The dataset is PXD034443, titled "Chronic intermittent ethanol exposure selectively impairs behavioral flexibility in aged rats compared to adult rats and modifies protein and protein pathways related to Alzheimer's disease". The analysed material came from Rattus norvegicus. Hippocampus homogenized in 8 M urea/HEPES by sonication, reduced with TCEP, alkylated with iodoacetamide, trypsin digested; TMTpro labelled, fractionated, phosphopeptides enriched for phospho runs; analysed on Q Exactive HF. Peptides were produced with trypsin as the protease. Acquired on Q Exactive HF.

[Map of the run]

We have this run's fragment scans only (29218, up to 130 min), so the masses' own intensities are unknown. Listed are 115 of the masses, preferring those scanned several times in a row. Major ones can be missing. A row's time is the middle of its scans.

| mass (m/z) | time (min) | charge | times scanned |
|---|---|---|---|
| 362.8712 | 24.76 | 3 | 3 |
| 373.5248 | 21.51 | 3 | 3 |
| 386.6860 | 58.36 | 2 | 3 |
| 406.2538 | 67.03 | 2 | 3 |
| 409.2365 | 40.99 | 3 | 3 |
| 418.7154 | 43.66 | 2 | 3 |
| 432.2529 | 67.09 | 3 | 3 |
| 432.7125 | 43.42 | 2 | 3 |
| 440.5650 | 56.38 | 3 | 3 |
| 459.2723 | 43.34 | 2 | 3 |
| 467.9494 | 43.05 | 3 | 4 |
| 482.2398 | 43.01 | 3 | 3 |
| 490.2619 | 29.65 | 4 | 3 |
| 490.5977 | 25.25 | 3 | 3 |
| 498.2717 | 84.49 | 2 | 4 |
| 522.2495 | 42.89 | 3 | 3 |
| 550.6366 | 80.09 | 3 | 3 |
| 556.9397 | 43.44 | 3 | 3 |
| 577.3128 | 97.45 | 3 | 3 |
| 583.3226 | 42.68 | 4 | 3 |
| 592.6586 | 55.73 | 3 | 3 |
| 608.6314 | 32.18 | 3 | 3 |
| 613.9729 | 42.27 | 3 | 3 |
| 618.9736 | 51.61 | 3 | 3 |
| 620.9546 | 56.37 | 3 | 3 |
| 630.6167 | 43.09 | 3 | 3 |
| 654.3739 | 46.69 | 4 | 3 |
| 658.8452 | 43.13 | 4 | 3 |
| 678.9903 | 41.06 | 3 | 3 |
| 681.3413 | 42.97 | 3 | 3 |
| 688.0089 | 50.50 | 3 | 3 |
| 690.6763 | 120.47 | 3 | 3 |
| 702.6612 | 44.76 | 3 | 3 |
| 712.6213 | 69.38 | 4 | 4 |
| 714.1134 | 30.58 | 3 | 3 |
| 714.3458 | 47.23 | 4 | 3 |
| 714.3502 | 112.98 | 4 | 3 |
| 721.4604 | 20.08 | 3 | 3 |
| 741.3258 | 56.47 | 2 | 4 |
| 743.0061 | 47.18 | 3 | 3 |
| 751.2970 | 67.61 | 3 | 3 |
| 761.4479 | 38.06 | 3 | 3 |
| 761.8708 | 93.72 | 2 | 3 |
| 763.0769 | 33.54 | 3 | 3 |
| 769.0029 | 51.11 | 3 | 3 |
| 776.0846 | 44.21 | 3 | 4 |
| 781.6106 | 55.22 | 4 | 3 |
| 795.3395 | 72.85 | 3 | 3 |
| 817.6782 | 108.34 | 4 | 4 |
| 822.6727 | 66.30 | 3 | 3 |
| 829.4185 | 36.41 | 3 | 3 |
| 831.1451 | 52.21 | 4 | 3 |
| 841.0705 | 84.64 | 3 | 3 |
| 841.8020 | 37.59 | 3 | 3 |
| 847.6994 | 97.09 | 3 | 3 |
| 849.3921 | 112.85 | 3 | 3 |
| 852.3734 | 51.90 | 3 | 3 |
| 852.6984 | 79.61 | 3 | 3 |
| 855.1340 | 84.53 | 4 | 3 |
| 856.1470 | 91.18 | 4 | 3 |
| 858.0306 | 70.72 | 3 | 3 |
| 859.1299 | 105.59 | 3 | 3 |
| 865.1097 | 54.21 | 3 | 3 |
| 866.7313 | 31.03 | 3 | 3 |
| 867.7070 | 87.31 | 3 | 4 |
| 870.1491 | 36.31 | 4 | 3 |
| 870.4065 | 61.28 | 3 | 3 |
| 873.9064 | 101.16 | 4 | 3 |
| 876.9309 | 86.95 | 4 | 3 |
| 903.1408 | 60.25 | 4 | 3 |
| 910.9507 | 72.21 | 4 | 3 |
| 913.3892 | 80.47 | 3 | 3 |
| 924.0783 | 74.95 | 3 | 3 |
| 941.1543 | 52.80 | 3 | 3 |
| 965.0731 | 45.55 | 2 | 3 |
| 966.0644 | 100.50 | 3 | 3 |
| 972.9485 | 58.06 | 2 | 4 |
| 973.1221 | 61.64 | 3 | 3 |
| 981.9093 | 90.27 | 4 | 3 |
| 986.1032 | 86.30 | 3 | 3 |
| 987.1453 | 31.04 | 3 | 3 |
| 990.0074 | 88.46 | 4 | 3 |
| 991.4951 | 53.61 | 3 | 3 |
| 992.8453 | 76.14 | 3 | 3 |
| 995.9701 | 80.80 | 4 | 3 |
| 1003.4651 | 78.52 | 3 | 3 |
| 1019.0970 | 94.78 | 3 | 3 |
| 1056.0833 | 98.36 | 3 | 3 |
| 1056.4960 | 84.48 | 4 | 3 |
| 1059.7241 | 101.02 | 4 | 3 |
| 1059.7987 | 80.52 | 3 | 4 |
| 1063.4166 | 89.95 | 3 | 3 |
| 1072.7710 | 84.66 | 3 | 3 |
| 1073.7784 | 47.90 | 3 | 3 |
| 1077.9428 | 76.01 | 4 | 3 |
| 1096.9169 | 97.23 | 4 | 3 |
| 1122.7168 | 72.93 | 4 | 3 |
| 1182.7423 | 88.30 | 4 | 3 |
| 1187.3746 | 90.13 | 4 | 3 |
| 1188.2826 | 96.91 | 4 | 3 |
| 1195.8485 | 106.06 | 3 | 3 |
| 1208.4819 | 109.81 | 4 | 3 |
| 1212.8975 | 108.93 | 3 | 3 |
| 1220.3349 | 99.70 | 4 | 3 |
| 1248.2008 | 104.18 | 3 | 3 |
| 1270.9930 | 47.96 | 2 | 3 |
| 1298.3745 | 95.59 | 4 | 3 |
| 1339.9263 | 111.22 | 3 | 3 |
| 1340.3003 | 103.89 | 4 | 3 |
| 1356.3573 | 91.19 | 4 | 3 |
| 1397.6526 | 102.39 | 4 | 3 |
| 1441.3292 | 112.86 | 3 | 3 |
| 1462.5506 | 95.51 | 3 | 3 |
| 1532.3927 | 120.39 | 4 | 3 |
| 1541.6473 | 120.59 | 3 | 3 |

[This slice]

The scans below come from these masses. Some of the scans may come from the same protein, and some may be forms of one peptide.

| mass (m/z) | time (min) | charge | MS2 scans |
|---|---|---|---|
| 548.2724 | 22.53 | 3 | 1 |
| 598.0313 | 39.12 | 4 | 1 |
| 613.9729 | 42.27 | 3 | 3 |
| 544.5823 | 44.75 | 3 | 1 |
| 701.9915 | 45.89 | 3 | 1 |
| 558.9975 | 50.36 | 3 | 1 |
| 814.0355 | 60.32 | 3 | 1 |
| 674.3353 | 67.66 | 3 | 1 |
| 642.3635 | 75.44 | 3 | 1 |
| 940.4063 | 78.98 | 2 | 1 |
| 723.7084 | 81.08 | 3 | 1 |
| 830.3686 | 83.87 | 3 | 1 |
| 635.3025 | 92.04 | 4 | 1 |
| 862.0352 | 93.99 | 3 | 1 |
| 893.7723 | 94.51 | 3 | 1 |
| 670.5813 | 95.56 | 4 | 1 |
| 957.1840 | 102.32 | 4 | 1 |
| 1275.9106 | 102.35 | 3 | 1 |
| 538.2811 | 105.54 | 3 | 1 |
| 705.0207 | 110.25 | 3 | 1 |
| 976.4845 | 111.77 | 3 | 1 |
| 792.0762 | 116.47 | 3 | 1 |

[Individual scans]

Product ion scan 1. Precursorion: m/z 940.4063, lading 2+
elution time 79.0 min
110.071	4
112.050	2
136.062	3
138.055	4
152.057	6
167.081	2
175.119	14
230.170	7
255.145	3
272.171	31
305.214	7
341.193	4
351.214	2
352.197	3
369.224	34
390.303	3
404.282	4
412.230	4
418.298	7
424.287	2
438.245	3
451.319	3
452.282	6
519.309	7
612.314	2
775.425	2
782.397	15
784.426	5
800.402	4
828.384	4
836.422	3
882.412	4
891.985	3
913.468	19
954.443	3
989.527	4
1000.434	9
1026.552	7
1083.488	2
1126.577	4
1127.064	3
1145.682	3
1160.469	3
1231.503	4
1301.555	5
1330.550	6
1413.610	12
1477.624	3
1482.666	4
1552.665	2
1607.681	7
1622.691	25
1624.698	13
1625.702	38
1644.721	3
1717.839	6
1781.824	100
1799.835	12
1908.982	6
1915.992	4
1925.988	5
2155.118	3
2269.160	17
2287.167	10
Top candidate: (+304.21)-FC(+57.02)SEGDC(+57.02)AIS(+79.97)PPR [99%]
Assigned peaks: y1+ (175.119), y2+ (272.171), y3+ (369.224), b1+ (452.282), b2+ (612.314), b4+ (828.384), b6+ (1000.434), b7+ (1160.469), b8+ (1231.503), y2-NH3+ (255.145), y3-H2O+ (351.214), y3-NH3+ (352.197), y4-H3PO4+ (438.245), y7-H3PO4+ (782.397), y9-H3PO4+ (954.443), y10-H3PO4+ (1083.488), y12-H3PO4+ (1330.550), b10-H3PO4+ (1413.610), a1+ (424.287), tag ion (305.214)

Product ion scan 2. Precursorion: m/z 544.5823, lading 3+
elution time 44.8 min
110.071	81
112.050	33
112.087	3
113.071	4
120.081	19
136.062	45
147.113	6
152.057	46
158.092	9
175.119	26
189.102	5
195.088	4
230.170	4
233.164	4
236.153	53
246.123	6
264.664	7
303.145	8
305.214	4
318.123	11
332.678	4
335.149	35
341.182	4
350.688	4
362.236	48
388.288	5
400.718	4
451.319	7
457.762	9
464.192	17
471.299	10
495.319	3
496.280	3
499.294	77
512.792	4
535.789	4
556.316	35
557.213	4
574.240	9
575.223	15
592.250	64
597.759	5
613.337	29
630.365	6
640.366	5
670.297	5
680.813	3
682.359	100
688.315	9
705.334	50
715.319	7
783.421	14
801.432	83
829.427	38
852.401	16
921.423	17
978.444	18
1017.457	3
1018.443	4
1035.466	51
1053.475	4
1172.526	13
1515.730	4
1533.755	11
Top candidate: (+304.21)-GHGGS(+79.97)FIQEC(+57.02)R [99%]
Assigned peaks: y1+ (175.119), y2+ (335.149), y3+ (464.192), y4+ (592.250), y5+ (705.334), y6+ (852.401), b1+ (362.236), b2+ (499.294), b3+ (556.316), b4+ (613.337), y1-NH3+ (158.092), y2-NH3+ (318.123), y4-H2O+ (574.240), y4-NH3+ (575.223), y7-H3PO4+ (921.423), y8-H3PO4+ (978.444), y9-H3PO4+ (1035.466), y10-H3PO4+ (1172.526), b5-H3PO4+ (682.359), b6-H3PO4+ (829.427), b8-H3PO4++ (535.789), a2+ (471.299), int(HG) (195.088), imm. H (110.071), imm. R-NH3 (112.087), imm. F (120.081), tag ion (305.214)

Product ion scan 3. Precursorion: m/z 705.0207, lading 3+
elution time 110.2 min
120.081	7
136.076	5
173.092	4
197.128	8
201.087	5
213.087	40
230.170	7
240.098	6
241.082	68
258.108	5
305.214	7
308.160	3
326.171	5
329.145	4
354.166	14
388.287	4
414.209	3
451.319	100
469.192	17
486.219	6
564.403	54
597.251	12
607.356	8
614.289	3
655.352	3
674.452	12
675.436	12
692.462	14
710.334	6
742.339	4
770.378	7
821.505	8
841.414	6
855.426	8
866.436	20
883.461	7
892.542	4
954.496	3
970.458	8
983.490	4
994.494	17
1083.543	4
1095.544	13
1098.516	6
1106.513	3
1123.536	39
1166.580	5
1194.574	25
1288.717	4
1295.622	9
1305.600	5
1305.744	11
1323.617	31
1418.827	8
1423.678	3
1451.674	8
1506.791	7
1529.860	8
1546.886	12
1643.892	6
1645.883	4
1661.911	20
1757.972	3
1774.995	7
Top candidate: (+42.01)-S(+79.97)ELDQLRQEAEQLK(+304.21) [99%]
Assigned peaks: y1+ (451.319), y2+ (564.403), y3+ (692.462), y4+ (821.505), y5+ (892.542), y8+ (1305.744), y9+ (1418.827), y10+ (1546.886), y11+ (1661.911), y12+ (1774.995), y3-H2O+ (674.452), y3-NH3+ (675.436), y8-NH3+ (1288.717), y10-NH3+ (1529.860), y11-H2O+ (1643.892), y12-NH3+ (1757.972), b2-H3PO4+ (241.082), b3-H3PO4+ (354.166), b4-H3PO4+ (469.192), b5-H3PO4+ (597.251), b6-H3PO4+ (710.334), b7-H3PO4+ (866.436), b8-H3PO4+ (994.494), b9-H3PO4+ (1123.536), b10-H3PO4+ (1194.574), b11-H3PO4+ (1323.617), b12-H3PO4+ (1451.674), int(EA-CO) (173.092), int(EA) (201.087), int(QE-H2O) (240.098), int(QE) (258.108), int(QEA) (329.145), int(RQE) (414.209), int(ELDQ) (486.219), tag ion (305.214)

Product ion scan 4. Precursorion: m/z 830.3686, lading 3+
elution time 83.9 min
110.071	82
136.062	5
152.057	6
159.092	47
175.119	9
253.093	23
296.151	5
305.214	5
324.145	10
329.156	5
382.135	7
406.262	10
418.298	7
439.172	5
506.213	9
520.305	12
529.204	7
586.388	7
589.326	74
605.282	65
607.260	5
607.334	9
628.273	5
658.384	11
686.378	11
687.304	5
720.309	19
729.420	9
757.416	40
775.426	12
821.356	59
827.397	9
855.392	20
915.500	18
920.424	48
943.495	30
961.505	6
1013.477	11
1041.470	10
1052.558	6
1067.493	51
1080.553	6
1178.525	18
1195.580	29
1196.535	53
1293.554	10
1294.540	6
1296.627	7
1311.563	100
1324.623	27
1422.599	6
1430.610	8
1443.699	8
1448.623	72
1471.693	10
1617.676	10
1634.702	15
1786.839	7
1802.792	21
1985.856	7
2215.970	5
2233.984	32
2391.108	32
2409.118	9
Top candidate: (+304.21)-TNS(+79.97)PAWHDEFVTDVC(+57.02)NGR [99%]
Assigned peaks: y1+ (175.119), y4+ (506.213), y5+ (605.282), y6+ (720.309), y7+ (821.356), y8+ (920.424), y9+ (1067.493), y10+ (1196.535), y11+ (1311.563), y12+ (1448.623), y13+ (1634.702), y15+ (1802.792), b1+ (406.262), b2+ (520.305), b3+ (687.304), b5+ (855.392), b6+ (1041.470), b7+ (1178.525), b8+ (1293.554), b9+ (1422.599), y3-NH3+ (329.156), y11-NH3+ (1294.540), y12-H2O+ (1430.610), y13-NH3+ (1617.676), y17-H3PO4+ (1985.856), b3-H3PO4+ (589.326), b4-H3PO4+ (686.378), b5-H3PO4+ (757.416), b6-H3PO4+ (943.495), b7-H3PO4+ (1080.553), b8-H3PO4+ (1195.580), b9-H3PO4+ (1324.623), b10-H3PO4+ (1471.693), b13-H3PO4+ (1786.839), a5+ (827.397), a6+ (1013.477), int(HD) (253.093), int(WH-CO) (296.151), int(WH) (324.145), int(HDE) (382.135), int(WHD) (439.172), int(HDEF) (529.204), int(PAWHD) (607.260), imm. H (110.071), imm. W (159.092), tag ion (305.214)

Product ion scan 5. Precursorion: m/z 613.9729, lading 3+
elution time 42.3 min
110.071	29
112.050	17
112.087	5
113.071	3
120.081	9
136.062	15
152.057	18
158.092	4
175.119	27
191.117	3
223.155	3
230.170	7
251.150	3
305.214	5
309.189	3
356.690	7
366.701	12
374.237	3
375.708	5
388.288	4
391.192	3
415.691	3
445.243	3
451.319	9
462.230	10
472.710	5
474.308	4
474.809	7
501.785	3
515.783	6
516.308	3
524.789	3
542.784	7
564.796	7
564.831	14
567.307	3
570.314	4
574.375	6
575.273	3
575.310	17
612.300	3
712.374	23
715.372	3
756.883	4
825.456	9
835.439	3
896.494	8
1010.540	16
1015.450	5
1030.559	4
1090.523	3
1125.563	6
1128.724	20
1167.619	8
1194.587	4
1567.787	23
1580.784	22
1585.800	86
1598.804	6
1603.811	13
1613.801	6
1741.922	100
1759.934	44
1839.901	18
Top candidate: (+304.21)-SRS(+79.97)DNALHLASER [50%] or (+304.21)-S(+79.97)RSDNALHLASER [50%]
The doubt is over which residue is modified.
Assigned peaks for the first candidate: y1+ (175.119), y3+ (391.192), y4+ (462.230), y5+ (575.310), y6+ (712.374), y6++ (356.690), y7+ (825.456), y8+ (896.494), y9+ (1010.540), y10+ (1125.563), b4++ (415.691), b5++ (472.710), b6+ (1015.450), y1-NH3+ (158.092), y11-H3PO4+ (1194.587), b3-H3PO4++ (309.189), b4-H3PO4++ (366.701), b7-H3PO4+ (1030.559), b7-H3PO4++ (515.783), b8-H3PO4+ (1167.619), p+ (1839.901), imm. H (110.071), imm. R-NH3 (112.087), tag ion (305.214)

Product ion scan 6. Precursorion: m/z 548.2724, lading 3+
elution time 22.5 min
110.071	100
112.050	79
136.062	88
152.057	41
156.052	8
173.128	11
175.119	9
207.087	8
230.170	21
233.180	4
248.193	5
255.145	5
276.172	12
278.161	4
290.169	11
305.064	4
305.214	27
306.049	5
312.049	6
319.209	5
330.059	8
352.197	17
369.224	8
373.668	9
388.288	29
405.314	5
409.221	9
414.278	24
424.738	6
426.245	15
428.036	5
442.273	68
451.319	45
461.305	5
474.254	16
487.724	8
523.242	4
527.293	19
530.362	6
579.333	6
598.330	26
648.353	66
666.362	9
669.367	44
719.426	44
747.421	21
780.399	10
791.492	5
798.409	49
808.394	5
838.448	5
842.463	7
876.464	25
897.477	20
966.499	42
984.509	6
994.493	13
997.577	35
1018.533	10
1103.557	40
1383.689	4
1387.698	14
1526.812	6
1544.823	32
Top candidate: (+304.21)-HHS(+79.97)VEAATGPPR [99%]
Assigned peaks: y1+ (175.119), y3+ (369.224), y4+ (426.245), y5+ (527.293), y6+ (598.330), y7+ (669.367), y8+ (798.409), y9+ (897.477), b1+ (442.273), b2+ (579.333), b2++ (290.169), b3++ (373.668), b5++ (487.724), b6++ (523.242), y2-NH3+ (255.145), y3-NH3+ (352.197), y4-NH3+ (409.221), y8-H2O+ (780.399), y10-H3PO4+ (966.499), y11-H3PO4+ (1103.557), b3-H3PO4+ (648.353), b4-H3PO4+ (747.421), b5-H3PO4+ (876.464), b6-H3PO4++ (474.254), b7-H3PO4+ (1018.533), a1+ (414.278), int(HS(+79.97)) (305.064), imm. H (110.071), tag ion (305.214)

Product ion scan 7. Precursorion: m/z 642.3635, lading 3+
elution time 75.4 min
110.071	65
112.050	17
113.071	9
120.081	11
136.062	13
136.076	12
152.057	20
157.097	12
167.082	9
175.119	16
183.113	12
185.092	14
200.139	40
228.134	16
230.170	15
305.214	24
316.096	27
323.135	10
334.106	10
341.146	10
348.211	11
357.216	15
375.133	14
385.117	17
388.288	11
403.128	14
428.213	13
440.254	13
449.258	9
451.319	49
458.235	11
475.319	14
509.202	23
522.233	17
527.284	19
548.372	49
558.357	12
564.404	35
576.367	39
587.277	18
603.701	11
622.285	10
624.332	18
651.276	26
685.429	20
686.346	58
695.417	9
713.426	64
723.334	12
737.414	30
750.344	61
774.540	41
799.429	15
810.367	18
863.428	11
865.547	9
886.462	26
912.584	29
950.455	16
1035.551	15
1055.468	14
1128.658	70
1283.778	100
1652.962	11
Top candidate: (+304.21)-GLTHPSSS(+79.97)PLLK(+304.21) [65%] or (+304.21)-GLTHPS(+79.97)SSPLLK(+304.21) [15%] or (+304.21)-GLTHPSS(+79.97)SPLLK(+304.21) [15%]
The doubt is over which residue is modified.
Assigned peaks for the first candidate: y1+ (451.319), y2+ (564.404), y4+ (774.540), b2+ (475.319), b3+ (576.367), b4+ (713.426), b4++ (357.216), b6++ (449.258), b3-H2O+ (558.357), b4-H2O+ (695.417), b4-H2O++ (348.211), b6-H2O++ (440.254), b8-H3PO4++ (527.284), a3+ (548.372), a4+ (685.429), imm. H (110.071), tag ion (305.214)

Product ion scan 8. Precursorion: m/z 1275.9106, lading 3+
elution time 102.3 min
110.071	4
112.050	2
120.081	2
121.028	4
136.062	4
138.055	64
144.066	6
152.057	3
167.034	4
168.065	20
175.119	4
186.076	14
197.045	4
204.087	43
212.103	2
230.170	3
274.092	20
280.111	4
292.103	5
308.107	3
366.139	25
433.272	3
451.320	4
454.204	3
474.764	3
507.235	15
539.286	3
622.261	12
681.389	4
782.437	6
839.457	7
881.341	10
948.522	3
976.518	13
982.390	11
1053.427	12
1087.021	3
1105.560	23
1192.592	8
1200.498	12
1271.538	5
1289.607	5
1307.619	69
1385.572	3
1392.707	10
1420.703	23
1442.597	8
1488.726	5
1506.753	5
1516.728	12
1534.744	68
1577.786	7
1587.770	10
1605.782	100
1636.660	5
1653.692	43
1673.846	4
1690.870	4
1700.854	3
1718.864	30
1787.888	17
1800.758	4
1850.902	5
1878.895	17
Top candidate: (+304.21)-QTFTGHESDINAIC(+57.02)FFPNGNAFATGSDDATC(+57.02)R [99%]
Assigned peaks: y1+ (175.119), y4+ (507.235), y5+ (622.261), y8+ (881.341), y9+ (982.390), y10+ (1053.427), y11+ (1200.498), y12+ (1271.538), y13+ (1385.572), y14+ (1442.597), y16+ (1653.692), y17+ (1800.758), b1+ (433.272), b3+ (681.389), b4+ (782.437), b5+ (839.457), b6+ (976.518), b7+ (1105.560), b8+ (1192.592), b9+ (1307.619), b10+ (1420.703), b11+ (1534.744), b12+ (1605.782), b13+ (1718.864), b14+ (1878.895), b16++ (1087.021), y16-NH3+ (1636.660), b9-H2O+ (1289.607), b11-H2O+ (1516.728), b12-H2O+ (1587.770), b13-H2O+ (1700.854), a6+ (948.522), a10+ (1392.707), a11+ (1506.753), a12+ (1577.786), a13+ (1690.870), a14+ (1850.902), int(PN) (212.103), int(C(+57.02)F-CO) (280.111), int(C(+57.02)F) (308.107), int(PNGNA) (454.204), imm. H (110.071), imm. F (120.081)

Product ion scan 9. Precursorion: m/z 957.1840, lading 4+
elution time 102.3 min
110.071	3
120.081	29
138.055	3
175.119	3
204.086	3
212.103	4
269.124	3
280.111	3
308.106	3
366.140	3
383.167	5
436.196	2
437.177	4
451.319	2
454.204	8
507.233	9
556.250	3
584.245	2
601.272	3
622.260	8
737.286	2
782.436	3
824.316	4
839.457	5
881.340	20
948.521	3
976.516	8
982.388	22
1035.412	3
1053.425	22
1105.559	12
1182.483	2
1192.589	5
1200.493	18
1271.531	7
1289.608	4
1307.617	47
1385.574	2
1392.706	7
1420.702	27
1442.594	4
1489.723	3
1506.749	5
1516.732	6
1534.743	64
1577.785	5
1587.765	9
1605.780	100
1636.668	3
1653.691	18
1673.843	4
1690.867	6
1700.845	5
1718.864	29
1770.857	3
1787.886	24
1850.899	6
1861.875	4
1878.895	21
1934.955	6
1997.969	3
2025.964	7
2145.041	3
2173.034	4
Same neutral mass as scan 8, in a different charge state and at about the same time. Shared peaks include that scan's y8+, y9+, y10+, y11+, y12+, y13+, y14+ and y16+.
Top candidate: (+304.21)-QTFTGHESDINAIC(+57.02)FFPNGNAFATGSDDATC(+57.02)R [99%]
Assigned peaks: y1+ (175.119), y3+ (436.196), y4+ (507.233), y5+ (622.260), y6+ (737.286), y7+ (824.316), y8+ (881.340), y9+ (982.388), y10+ (1053.425), y11+ (1200.493), y12+ (1271.531), y13+ (1385.574), y14+ (1442.594), y16+ (1653.691), b4+ (782.436), b5+ (839.457), b6+ (976.516), b7+ (1105.559), b8+ (1192.589), b9+ (1307.617), b10+ (1420.702), b11+ (1534.743), b12+ (1605.780), b13+ (1718.864), b14+ (1878.895), b15+ (2025.964), b16+ (2173.034), y10-H2O+ (1035.412), y11-H2O+ (1182.483), y16-NH3+ (1636.668), b9-H2O+ (1289.608), b11-H2O+ (1516.732), b12-H2O+ (1587.765), b13-H2O+ (1700.845), b14-NH3+ (1861.875), a6+ (948.521), a10+ (1392.706), a11+ (1506.749), a12+ (1577.785), a13+ (1690.867), a14+ (1850.899), a15+ (1997.969), a16+ (2145.041), int(PN) (212.103), int(PNG) (269.124), int(C(+57.02)F-CO) (280.111), int(C(+57.02)F) (308.106), int(PNGN) (383.167), int(PNGNA) (454.204), int(PNGNAF) (601.272), imm. H (110.071), imm. F (120.081)

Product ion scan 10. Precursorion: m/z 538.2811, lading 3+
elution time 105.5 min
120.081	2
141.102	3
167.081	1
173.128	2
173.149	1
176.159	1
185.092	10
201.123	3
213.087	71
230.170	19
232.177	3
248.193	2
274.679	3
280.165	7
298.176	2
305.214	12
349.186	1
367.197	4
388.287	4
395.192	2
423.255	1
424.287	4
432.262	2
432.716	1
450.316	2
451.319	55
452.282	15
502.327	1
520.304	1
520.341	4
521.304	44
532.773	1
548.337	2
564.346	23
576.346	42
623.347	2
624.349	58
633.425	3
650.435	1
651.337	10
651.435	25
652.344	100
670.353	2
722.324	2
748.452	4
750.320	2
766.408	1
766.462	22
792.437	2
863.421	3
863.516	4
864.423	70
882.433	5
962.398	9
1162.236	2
Top candidate: (+304.21)-FS(+79.97)MPDLSK(+304.21) [99%]
Assigned peaks: y1+ (451.319), y3+ (651.435), y4+ (766.462), y5+ (863.516), y5++ (432.262), b1+ (452.282), b3+ (750.320), b5+ (962.398), y2-H2O+ (520.341), y3-H2O+ (633.425), y4-H2O+ (748.452), y5-H2O++ (423.255), b2-H3PO4+ (521.304), b3-H3PO4+ (652.344), b5-H3PO4+ (864.423), a1+ (424.287), a3+ (722.324), int(LS-CO) (173.128), int(PD-CO) (185.092), int(LS) (201.123), int(PD) (213.087), imm. F (120.081), tag ion (305.214)

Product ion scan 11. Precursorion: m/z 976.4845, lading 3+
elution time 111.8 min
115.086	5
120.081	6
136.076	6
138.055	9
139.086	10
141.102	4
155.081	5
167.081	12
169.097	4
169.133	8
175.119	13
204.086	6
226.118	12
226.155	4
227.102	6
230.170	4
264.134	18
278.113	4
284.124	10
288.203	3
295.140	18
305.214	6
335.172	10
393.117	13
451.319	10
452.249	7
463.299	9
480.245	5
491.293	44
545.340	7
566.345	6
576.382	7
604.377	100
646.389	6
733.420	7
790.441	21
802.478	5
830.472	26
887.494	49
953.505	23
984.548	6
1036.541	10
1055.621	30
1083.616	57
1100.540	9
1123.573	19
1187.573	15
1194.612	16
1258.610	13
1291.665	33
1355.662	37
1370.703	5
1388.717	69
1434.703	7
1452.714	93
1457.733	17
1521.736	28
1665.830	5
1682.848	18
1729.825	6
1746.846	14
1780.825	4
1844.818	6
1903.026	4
Top candidate: (+304.21)-WLPEGPVPQS(+79.97)PPASM(+15.99)YGSTGSLIR [99%]
Assigned peaks: y1+ (175.119), y2+ (288.203), y5+ (545.340), y6+ (646.389), y7+ (733.420), y8+ (790.441), y9+ (953.505), y10+ (1100.540), y11+ (1187.573), y12+ (1258.610), y13+ (1355.662), y14+ (1452.714), y17+ (1844.818), b1+ (491.293), b2+ (604.377), b4+ (830.472), b5+ (887.494), b6+ (984.548), b7+ (1083.616), y10-CH4SO+ (1036.541), y11-CH4SO+ (1123.573), y12-CH4SO+ (1194.612), y13-CH4SO+ (1291.665), y14-CH4SO+ (1388.717), y14-H2O+ (1434.703), y15-H3PO4+ (1521.736), y17-H3PO4+ (1746.846), y17-CH4SO+ (1780.825), a1+ (463.299), a2+ (576.382), a4+ (802.478), a7+ (1055.621), int(PA-CO) (141.102), int(GP) (155.081), int(PA) (169.097), int(PQ) (226.118), int(PE) (227.102), int(PEG) (284.124), int(PQS(+79.97)) (393.117), int(PEGPV) (480.245), imm. Y (136.076), tag ion (305.214)

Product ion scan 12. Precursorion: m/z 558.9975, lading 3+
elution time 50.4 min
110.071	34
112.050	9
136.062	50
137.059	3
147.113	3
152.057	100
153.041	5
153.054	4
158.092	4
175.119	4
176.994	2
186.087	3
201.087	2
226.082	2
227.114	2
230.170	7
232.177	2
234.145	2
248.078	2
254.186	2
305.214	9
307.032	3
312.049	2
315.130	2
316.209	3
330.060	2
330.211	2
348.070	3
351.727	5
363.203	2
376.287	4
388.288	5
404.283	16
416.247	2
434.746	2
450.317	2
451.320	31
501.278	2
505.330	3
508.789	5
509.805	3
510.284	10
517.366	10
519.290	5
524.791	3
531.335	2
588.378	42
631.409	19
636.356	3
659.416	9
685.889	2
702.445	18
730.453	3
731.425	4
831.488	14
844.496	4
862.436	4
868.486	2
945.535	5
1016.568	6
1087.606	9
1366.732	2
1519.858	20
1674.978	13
Top candidate: (+304.21)-VINAENAAHK(+304.21) [99%]
Assigned peaks: y1+ (451.320), y2+ (588.378), y3+ (659.416), y3++ (330.211), y4+ (730.453), y5+ (844.496), y9++ (636.356), b1+ (404.283), b2+ (517.366), b3+ (631.409), b4+ (702.445), b5+ (831.488), b6+ (945.535), b7+ (1016.568), b8+ (1087.606), a1+ (376.287), p+ (1674.978), int(NA-CO) (158.092), int(NA) (186.087), int(AE) (201.087), int(NAE) (315.130), imm. H (110.071), tag ion (305.214)

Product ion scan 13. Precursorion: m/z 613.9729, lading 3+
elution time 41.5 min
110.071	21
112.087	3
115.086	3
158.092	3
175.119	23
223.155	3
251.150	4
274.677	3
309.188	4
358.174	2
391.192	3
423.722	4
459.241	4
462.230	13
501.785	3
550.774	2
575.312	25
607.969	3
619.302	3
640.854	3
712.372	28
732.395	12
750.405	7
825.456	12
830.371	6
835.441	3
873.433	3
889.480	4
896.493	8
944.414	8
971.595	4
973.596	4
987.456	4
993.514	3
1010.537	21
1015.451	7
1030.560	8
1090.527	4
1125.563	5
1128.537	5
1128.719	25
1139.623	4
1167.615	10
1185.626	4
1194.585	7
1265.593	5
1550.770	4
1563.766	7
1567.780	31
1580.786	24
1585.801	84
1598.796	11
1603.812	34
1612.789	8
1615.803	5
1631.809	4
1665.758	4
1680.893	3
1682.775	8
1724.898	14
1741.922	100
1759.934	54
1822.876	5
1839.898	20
Top candidate: (+304.21)-SRS(+79.97)DNALHLASER [90%] or (+304.21)-S(+79.97)RSDNALHLASER [10%]
The doubt is over which residue is modified.
Assigned peaks for the first candidate: y1+ (175.119), y3+ (391.192), y4+ (462.230), y5+ (575.312), y6+ (712.372), y7+ (825.456), y8+ (896.493), y9+ (1010.537), y10+ (1125.563), b2++ (274.677), b3++ (358.174), b4+ (830.371), b5+ (944.414), b6+ (1015.451), b7+ (1128.537), b8+ (1265.593), y1-NH3+ (158.092), y9-NH3+ (993.514), y11-H3PO4+ (1194.585), b3-H3PO4++ (309.188), b4-H3PO4+ (732.395), b5-H3PO4++ (423.722), b6-H3PO4++ (459.241), b7-H3PO4+ (1030.560), b8-H3PO4+ (1167.615), b9-H3PO4++ (640.854), a6+ (987.456), p-H2O+++ (607.969), p+ (1839.898), imm. H (110.071), imm. R-NH3 (112.087)

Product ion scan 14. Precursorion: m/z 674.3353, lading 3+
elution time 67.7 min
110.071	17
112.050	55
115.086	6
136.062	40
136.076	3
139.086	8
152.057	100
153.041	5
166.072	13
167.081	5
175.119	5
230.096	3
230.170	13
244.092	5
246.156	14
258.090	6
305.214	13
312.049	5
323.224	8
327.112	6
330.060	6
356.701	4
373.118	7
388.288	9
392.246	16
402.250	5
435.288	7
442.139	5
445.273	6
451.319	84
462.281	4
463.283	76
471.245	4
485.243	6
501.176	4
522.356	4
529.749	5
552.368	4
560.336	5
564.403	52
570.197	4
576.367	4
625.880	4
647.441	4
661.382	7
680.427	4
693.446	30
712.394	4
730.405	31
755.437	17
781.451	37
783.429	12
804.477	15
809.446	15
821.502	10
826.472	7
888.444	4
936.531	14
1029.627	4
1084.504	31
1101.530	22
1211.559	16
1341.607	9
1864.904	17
Top candidate: (+304.21)-SAPTS(+79.97)PC(+57.02)DQELK(+304.21) [99%]
Assigned peaks: y1+ (451.319), y2+ (564.403), y3+ (693.446), y4+ (821.502), y5+ (936.531), b1+ (392.246), b2+ (463.283), b3+ (560.336), b4+ (661.382), y4-NH3+ (804.477), y4-H2O++ (402.250), b2-H2O+ (445.273), b5-H3PO4+ (730.405), a2+ (435.288), int(PC(+57.02)D) (373.118), int(PC(+57.02)DQ) (501.176), tag ion (305.214)

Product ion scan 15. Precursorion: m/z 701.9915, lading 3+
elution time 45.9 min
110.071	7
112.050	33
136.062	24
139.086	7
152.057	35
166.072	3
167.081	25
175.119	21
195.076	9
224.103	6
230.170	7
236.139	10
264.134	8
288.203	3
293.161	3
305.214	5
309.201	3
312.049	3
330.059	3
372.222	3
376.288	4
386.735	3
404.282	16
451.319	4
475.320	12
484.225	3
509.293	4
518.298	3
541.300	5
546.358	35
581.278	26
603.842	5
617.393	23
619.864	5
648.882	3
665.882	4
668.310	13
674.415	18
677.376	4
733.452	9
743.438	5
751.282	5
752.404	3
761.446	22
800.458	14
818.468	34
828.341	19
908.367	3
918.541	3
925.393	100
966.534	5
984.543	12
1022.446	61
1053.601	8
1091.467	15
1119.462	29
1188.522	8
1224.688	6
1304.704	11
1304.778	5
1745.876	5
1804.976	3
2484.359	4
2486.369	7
Top candidate: (+304.21)-VAAAGSGPS(+79.97)PPC(+57.02)SPGHDR [99%]
Assigned peaks: y1+ (175.119), y4+ (484.225), y5+ (581.278), y6+ (668.310), y7+ (828.341), y8+ (925.393), y9+ (1022.446), b1+ (404.282), b2+ (475.320), b3+ (546.358), b4+ (617.393), b5+ (674.415), b6+ (761.446), b7+ (818.468), y8-NH3+ (908.367), y10-H3PO4+ (1091.467), y11-H3PO4+ (1188.522), b6-H2O+ (743.438), b7-H2O+ (800.458), b9-H3PO4+ (984.543), a1+ (376.288), a6+ (733.452), imm. H (110.071), tag ion (305.214)

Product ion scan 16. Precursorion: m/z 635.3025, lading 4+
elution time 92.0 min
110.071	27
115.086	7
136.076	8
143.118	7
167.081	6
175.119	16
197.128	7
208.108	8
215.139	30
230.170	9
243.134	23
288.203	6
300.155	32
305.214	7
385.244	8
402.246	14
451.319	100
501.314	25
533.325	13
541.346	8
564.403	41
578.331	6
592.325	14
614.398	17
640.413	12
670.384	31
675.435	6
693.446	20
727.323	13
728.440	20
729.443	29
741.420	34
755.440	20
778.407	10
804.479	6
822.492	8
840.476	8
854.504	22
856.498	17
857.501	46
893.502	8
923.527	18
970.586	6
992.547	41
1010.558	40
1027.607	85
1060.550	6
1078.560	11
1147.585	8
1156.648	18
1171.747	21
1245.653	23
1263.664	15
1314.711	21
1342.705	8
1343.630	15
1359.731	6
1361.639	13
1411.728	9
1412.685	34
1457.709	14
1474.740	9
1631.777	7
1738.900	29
Top candidate: (+304.21)-LDHALSS(+79.97)PSS(+79.97)PC(+57.02)EEIK(+304.21) [45%] or (+304.21)-LDHALSS(+79.97)PS(+79.97)SPC(+57.02)EEIK(+304.21) [15%] or (+304.21)-LDHALS(+79.97)SPSS(+79.97)PC(+57.02)EEIK(+304.21) [15%] or (+304.21)-LDHALSSPS(+79.97)S(+79.97)PC(+57.02)EEIK(+304.21) [10%]
The doubt is over which residue is modified.
Assigned peaks for the first candidate: y1+ (451.319), y2+ (564.403), y3+ (693.446), y4+ (822.492), b2+ (533.325), b3+ (670.384), b4+ (741.420), b5+ (854.504), y3-H2O+ (675.435), y4-H2O+ (804.479), b6-H2O+ (923.527), b7-H3PO4+ (1010.558), b10-H3PO4+ (1361.639), imm. H (110.071), tag ion (305.214)

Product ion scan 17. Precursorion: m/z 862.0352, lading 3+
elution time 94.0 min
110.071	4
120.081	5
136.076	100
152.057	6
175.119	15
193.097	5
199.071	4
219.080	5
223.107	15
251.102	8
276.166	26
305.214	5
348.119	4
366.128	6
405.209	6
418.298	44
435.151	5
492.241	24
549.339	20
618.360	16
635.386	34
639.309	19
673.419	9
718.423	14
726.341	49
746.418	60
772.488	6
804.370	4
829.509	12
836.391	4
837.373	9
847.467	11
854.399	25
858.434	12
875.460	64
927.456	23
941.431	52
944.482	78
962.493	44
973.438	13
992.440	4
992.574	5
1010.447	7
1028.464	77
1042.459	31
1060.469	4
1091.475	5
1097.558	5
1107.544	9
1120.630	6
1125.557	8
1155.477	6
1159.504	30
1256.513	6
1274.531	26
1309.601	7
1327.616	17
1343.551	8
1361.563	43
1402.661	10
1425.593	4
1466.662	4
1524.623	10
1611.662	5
Top candidate: (+304.21)-LMS(+79.97)QESYSDMSSQSFSETR [99%]
Assigned peaks: y1+ (175.119), y2+ (276.166), y3+ (405.209), y4+ (492.241), y5+ (639.309), y6+ (726.341), y7+ (854.399), y8+ (941.431), y9+ (1028.464), y10+ (1159.504), y11+ (1274.531), y12+ (1361.563), y13+ (1524.623), y14+ (1611.662), b1+ (418.298), b2+ (549.339), b5+ (973.438), b6+ (1060.469), b9+ (1425.593), y7-H2O+ (836.391), y7-NH3+ (837.373), y9-H2O+ (1010.447), y11-H2O+ (1256.513), y12-H2O+ (1343.551), b3-H3PO4+ (618.360), b4-H3PO4+ (746.418), b5-H3PO4+ (875.460), b6-H3PO4+ (962.493), b6-H2O+ (1042.459), b7-H3PO4+ (1125.557), b9-H3PO4+ (1327.616), int(MS) (219.080), int(SY-CO) (223.107), int(SY) (251.102), int(YSD-H2O) (348.119), int(YSD) (366.128), imm. F (120.081), imm. Y (136.076), tag ion (305.214)
Probably mixed in: (+304.21)-IPSAVGYQPTLATDMGTM(+15.99)QER (3+, m/z 862.77): b4+ (673.419), b5+ (772.488), b6+ (829.509), b7+ (992.574), b8+ (1120.630), y10+ (1155.477), y13+ (1466.662)

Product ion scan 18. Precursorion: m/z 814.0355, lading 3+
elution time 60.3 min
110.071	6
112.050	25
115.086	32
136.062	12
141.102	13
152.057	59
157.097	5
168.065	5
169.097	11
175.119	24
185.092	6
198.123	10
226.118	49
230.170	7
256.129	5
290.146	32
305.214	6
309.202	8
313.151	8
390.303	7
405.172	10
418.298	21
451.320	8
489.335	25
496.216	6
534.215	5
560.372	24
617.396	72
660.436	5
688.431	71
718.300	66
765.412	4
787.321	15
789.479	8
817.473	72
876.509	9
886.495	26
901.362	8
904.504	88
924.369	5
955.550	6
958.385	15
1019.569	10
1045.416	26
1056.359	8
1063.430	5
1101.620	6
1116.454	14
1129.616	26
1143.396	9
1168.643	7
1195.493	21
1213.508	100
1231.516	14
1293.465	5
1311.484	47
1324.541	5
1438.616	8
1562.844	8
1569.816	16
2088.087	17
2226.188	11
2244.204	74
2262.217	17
Top candidate: (+304.21)-LAAGAESPQPASGNS(+79.97)PSEDDR [99%]
Assigned peaks: y1+ (175.119), y2+ (290.146), y3+ (405.172), y4+ (534.215), y6+ (718.300), y9+ (1056.359), y10+ (1143.396), y12+ (1311.484), b1+ (418.298), b2+ (489.335), b3+ (560.372), b4+ (617.396), b5+ (688.431), b6+ (817.473), b7+ (904.504), b9+ (1129.616), y7-H3PO4+ (787.321), y8-H3PO4+ (901.362), y9-H3PO4+ (958.385), y10-H3PO4+ (1045.416), y11-H3PO4+ (1116.454), y12-H3PO4+ (1213.508), y12-H2O+ (1293.465), y14-H3PO4+ (1438.616), b7-H2O+ (886.495), a1+ (390.303), a5+ (660.436), a6+ (789.479), a7+ (876.509), a9+ (1101.620), int(PA-CO) (141.102), int(SP-CO) (157.097), int(PA) (169.097), int(SP) (185.092), int(PQ-CO) (198.123), int(PQ) (226.118), int(PAS) (256.129), int(SPQ) (313.151), tag ion (305.214)

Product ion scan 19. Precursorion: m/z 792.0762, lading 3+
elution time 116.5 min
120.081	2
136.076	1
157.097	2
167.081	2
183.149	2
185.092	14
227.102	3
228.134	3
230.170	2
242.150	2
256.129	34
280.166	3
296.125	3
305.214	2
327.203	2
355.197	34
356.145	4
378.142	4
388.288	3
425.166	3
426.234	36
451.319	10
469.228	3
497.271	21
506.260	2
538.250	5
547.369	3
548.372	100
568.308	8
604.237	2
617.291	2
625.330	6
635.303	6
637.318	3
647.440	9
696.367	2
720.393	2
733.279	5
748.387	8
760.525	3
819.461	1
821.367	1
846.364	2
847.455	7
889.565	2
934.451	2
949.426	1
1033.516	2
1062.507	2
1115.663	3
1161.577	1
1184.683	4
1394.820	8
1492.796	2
Top candidate: (+42.01)-AAAVAAAGAGEPLS(+79.97)PEELVPK(+304.21) [99%]
Assigned peaks: y1+ (451.319), y2+ (548.372), y3+ (647.440), y4+ (760.525), y5+ (889.565), y7+ (1115.663), y10+ (1492.796), b2+ (185.092), b3+ (256.129), b4+ (355.197), b5+ (426.234), b6+ (497.271), b7+ (568.308), b8+ (625.330), b9+ (696.367), y8-H3PO4+ (1184.683), y10-H3PO4+ (1394.820), b2-H2O+ (167.081), a2+ (157.097), a3+ (228.134), a4+ (327.203), int(EP) (227.102), int(AAV) (242.150), int(PEE) (356.145), int(PLS(+79.97)) (378.142), int(PEEL) (469.228), int(PLS(+79.97)PE) (604.237), int(PLS(+79.97)PEE) (733.279), tag ion (305.214)

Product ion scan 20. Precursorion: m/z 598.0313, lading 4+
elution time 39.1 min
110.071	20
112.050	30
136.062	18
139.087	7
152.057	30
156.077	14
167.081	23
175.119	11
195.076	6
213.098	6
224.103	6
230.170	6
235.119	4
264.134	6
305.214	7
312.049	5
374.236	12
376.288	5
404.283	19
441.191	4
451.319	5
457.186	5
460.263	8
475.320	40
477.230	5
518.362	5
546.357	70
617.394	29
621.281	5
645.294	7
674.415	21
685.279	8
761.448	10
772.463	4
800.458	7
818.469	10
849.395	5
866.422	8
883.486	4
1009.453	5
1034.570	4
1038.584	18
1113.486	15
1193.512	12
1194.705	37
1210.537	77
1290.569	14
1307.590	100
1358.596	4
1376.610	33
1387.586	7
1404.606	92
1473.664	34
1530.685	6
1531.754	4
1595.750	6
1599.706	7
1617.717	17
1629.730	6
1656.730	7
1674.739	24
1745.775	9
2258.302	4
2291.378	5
Compared with scan 15, this peptide measures about 285.14 Da heavier. The peaks in common include that scan's b1+, b2+, b3+, b4+, b5+, b6+, b7+ and y1+. Shifted by that mass: scan 15's y5+ to 866.422 (y7+ here), y7+ to 1113.486 (y9+ here), y8+ to 1210.537 (y10+ here), y9+ to 1307.590 (y11+ here).
Top candidate: (+304.21)-VAAAGSGPS(+79.97)PPC(+57.02)SPGHDRER [99%]
Assigned peaks: y1+ (175.119), y3+ (460.263), y7+ (866.422), y8++ (477.230), y9+ (1113.486), y10+ (1210.537), y11+ (1307.590), b1+ (404.283), b2+ (475.320), b3+ (546.357), b4+ (617.394), b5+ (674.415), b6+ (761.448), b7+ (818.469), y7-NH3+ (849.395), y10-NH3+ (1193.512), y11-NH3+ (1290.569), y11-H2O++ (645.294), y12-H3PO4+ (1376.610), y13-H3PO4+ (1473.664), y14-H3PO4+ (1530.685), y15-H3PO4+ (1617.717), y16-H3PO4+ (1674.739), y17-H3PO4+ (1745.775), b7-H2O+ (800.458), a1+ (376.288), a3+ (518.362), imm. H (110.071), tag ion (305.214)

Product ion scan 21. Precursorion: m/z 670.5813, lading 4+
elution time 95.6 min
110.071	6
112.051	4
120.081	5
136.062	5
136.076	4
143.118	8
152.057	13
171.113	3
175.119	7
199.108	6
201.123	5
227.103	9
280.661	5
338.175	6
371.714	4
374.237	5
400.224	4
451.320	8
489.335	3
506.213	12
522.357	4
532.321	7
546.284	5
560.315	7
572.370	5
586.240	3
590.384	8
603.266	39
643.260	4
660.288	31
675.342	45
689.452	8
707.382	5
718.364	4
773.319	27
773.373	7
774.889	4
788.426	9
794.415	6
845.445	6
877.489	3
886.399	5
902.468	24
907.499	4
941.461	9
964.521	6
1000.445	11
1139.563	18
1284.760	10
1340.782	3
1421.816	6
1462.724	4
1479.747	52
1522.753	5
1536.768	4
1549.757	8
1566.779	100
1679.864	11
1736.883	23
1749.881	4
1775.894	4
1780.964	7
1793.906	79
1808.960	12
Top candidate: (+304.21)-S(+79.97)WDLGGISPSRPTPALGPGC(+57.02)NR [99%]
Assigned peaks: y1+ (175.119), y4+ (506.213), y5+ (603.266), y6+ (660.288), y7+ (773.373), y9+ (941.461), y11+ (1139.563), y14+ (1479.747), y15+ (1566.779), y16+ (1679.864), y17+ (1736.883), y18+ (1793.906), b3+ (773.319), b4+ (886.399), b6+ (1000.445), y5-NH3+ (586.240), y6-NH3+ (643.260), y14-NH3+ (1462.724), y15-NH3+ (1549.757), y15-H2O++ (774.889), y18-H2O+ (1775.894), b2-H3PO4+ (560.315), b3-H3PO4+ (675.342), b4-H3PO4+ (788.426), b5-H3PO4+ (845.445), b6-H3PO4+ (902.468), b15-H3PO4+ (1808.960), int(LG-CO) (143.118), int(LG) (171.113), int(PT) (199.108), int(IS) (201.123)

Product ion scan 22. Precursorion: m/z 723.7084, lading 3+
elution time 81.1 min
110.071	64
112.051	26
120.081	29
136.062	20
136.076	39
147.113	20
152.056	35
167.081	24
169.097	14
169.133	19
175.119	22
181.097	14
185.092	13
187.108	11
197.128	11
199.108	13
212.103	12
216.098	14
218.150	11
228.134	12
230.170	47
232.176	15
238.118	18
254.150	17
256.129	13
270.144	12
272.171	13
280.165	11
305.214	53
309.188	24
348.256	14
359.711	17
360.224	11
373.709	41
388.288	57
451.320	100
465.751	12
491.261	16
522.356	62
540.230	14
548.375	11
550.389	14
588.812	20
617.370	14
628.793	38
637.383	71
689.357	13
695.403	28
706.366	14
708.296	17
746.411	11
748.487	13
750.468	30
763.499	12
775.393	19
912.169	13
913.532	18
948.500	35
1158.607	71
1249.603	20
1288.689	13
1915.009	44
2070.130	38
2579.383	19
Top candidate: (+304.21)-RSS(+79.97)EPSIDYLDAK(+304.21) [85%] or (+304.21)-RS(+79.97)SEPSIDYLDAK(+304.21) [15%]
The doubt is over which residue is modified.
Assigned peaks for the first candidate: y1+ (451.320), y2+ (522.356), y3+ (637.383), y4+ (750.468), y5+ (913.532), b8++ (628.793), b3-H3PO4+ (617.370), b3-H3PO4++ (309.188), b4-H3PO4+ (746.411), b4-H3PO4++ (373.709), b6-H3PO4++ (465.751), b8-H3PO4+ (1158.607), b11-H3PO4++ (775.393), imm. Y (136.076), tag ion (305.214)

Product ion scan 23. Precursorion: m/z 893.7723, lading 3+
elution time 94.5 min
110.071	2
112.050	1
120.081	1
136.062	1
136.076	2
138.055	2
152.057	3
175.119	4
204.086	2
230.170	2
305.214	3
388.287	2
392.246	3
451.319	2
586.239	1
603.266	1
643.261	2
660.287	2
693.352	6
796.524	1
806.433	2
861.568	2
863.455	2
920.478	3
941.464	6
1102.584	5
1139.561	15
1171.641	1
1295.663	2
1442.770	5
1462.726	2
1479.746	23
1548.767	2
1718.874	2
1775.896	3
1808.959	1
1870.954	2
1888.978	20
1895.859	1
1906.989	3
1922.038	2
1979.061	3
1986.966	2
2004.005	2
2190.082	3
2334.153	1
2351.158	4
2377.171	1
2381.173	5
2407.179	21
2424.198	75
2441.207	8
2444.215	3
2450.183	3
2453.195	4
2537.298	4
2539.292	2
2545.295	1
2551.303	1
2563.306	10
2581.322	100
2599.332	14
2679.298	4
The same neutral mass as scan 21, in a different charge state. A modification may sit on another residue here, which would move the fragments between the two sites. Shared peaks include scan 21's y1+, y5+, y6+, y9+, y11+ and y14+.
Top candidate: (+304.21)-SWDLGGIS(+79.97)PSRPTPALGPGC(+57.02)NR [99%]
Assigned peaks: y1+ (175.119), y5+ (603.266), y6+ (660.287), y9+ (941.464), y11+ (1139.561), y12+ (1295.663), y14+ (1479.746), y19+ (1986.966), b1+ (392.246), b3+ (693.352), b4+ (806.433), b5+ (863.455), b6+ (920.478), y5-NH3+ (586.239), y6-NH3+ (643.261), y14-NH3+ (1462.726), y15-H3PO4+ (1548.767), y17-H3PO4+ (1718.874), y18-H3PO4+ (1775.896), y19-H3PO4+ (1888.978), y20-H3PO4+ (2004.005), y21-H3PO4+ (2190.082), b8-H3PO4+ (1102.584), b11-H3PO4+ (1442.770), b15-H3PO4+ (1808.959), b16-H3PO4+ (1922.038), b17-H3PO4+ (1979.061), p+ (2679.298), tag ion (305.214)

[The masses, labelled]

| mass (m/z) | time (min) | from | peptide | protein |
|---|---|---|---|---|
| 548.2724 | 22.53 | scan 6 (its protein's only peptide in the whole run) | (+304.21)-HHS(+79.97)VEAATGPPR | Elfn1 (rests on one peptide) |
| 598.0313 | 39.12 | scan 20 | (+304.21)-VAAAGSGPS(+79.97)PPC(+57.02)SPGHDRER | Pi4k2a |
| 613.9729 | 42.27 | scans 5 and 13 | (+304.21)-SRS(+79.97)DNALHLASER (site uncertain) | Prickle2 |
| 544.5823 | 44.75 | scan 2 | (+304.21)-GHGGS(+79.97)FIQEC(+57.02)R | Prickle2 |
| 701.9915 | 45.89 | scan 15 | (+304.21)-VAAAGSGPS(+79.97)PPC(+57.02)SPGHDR | Pi4k2a |
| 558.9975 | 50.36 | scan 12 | (+304.21)-VINAENAAHK(+304.21) | Sipa1l1 |
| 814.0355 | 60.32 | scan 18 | (+304.21)-LAAGAESPQPASGNS(+79.97)PSEDDR | Prkce |
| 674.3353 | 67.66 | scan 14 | (+304.21)-SAPTS(+79.97)PC(+57.02)DQELK(+304.21) | Prkce |
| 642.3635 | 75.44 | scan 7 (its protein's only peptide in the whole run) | (+304.21)-GLTHPSSS(+79.97)PLLK(+304.21) (site uncertain) | Wiz (rests on one peptide) |
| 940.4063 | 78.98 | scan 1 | (+304.21)-FC(+57.02)SEGDC(+57.02)AIS(+79.97)PPR | RCG57798, isoform CRA_a (A6JHL9) |
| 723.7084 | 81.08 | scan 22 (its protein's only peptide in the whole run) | (+304.21)-RSS(+79.97)EPSIDYLDAK(+304.21) (site uncertain) | Arhgap20 (rests on one peptide) |
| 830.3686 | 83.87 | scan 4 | (+304.21)-TNS(+79.97)PAWHDEFVTDVC(+57.02)NGR | Prkce |
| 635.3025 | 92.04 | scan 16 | (+304.21)-LDHALSS(+79.97)PSS(+79.97)PC(+57.02)EEIK(+304.21) (site uncertain) | Phyhipl |
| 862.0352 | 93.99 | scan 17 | (+304.21)-LMS(+79.97)QESYSDMSSQSFSETR | Prickle2 |
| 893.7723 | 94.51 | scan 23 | (+304.21)-SWDLGGIS(+79.97)PSRPTPALGPGC(+57.02)NR | RCG57798, isoform CRA_a (A6JHL9) |
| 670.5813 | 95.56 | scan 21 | (+304.21)-S(+79.97)WDLGGISPSRPTPALGPGC(+57.02)NR | RCG57798, isoform CRA_a (A6JHL9) |
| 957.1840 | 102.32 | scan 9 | (+304.21)-QTFTGHESDINAIC(+57.02)FFPNGNAFATGSDDATC(+57.02)R | Gnb1 |
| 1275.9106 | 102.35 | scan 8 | (+304.21)-QTFTGHESDINAIC(+57.02)FFPNGNAFATGSDDATC(+57.02)R | Gnb1 |
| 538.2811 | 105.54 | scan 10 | (+304.21)-FS(+79.97)MPDLSK(+304.21) | Prickle2 |
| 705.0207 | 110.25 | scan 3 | (+42.01)-S(+79.97)ELDQLRQEAEQLK(+304.21) | Gnb1 |
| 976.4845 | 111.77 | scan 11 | (+304.21)-WLPEGPVPQS(+79.97)PPASM(+15.99)YGSTGSLIR | RCG57798, isoform CRA_a (A6JHL9) |
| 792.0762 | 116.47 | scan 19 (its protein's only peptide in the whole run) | (+42.01)-AAAVAAAGAGEPLS(+79.97)PEELVPK(+304.21) | Tomm22 (rests on one peptide) |

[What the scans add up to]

- Scans 1, 11, 21 and 23: 3 peptides of RCG57798, isoform CRA_a (rCG_57798, A6JHL9). These scans cover residues 8-20, 25-48 and 126-147 of its 923 residues.
- Scans 2, 5, 10, 13 and 17: 4 peptides of Prickle planar cell polarity protein 2 (Prickle2, A0ABK0LLG8). These scans cover residues 459-469, 477-495, 573-580 and 696-708 of its 847 residues.
- Scans 3, 8 and 9: 2 peptides of Guanine nucleotide-binding protein G(I)/G(S)/G(T) subunit beta-1 (Gnb1, P54311). These scans cover residues 2-15 and 220-251 of its 340 residues.
- Scans 4, 14 and 18: 3 peptides of Protein kinase C epsilon type (Prkce, P09216). These scans cover residues 60-77, 323-343 and 346-357 of its 737 residues.
- Scans 15 and 20: 2 peptides of Phosphatidylinositol 4-kinase type 2-alpha (Pi4k2a, Q99M64). These scans cover residues 38-57 of its 478 residues.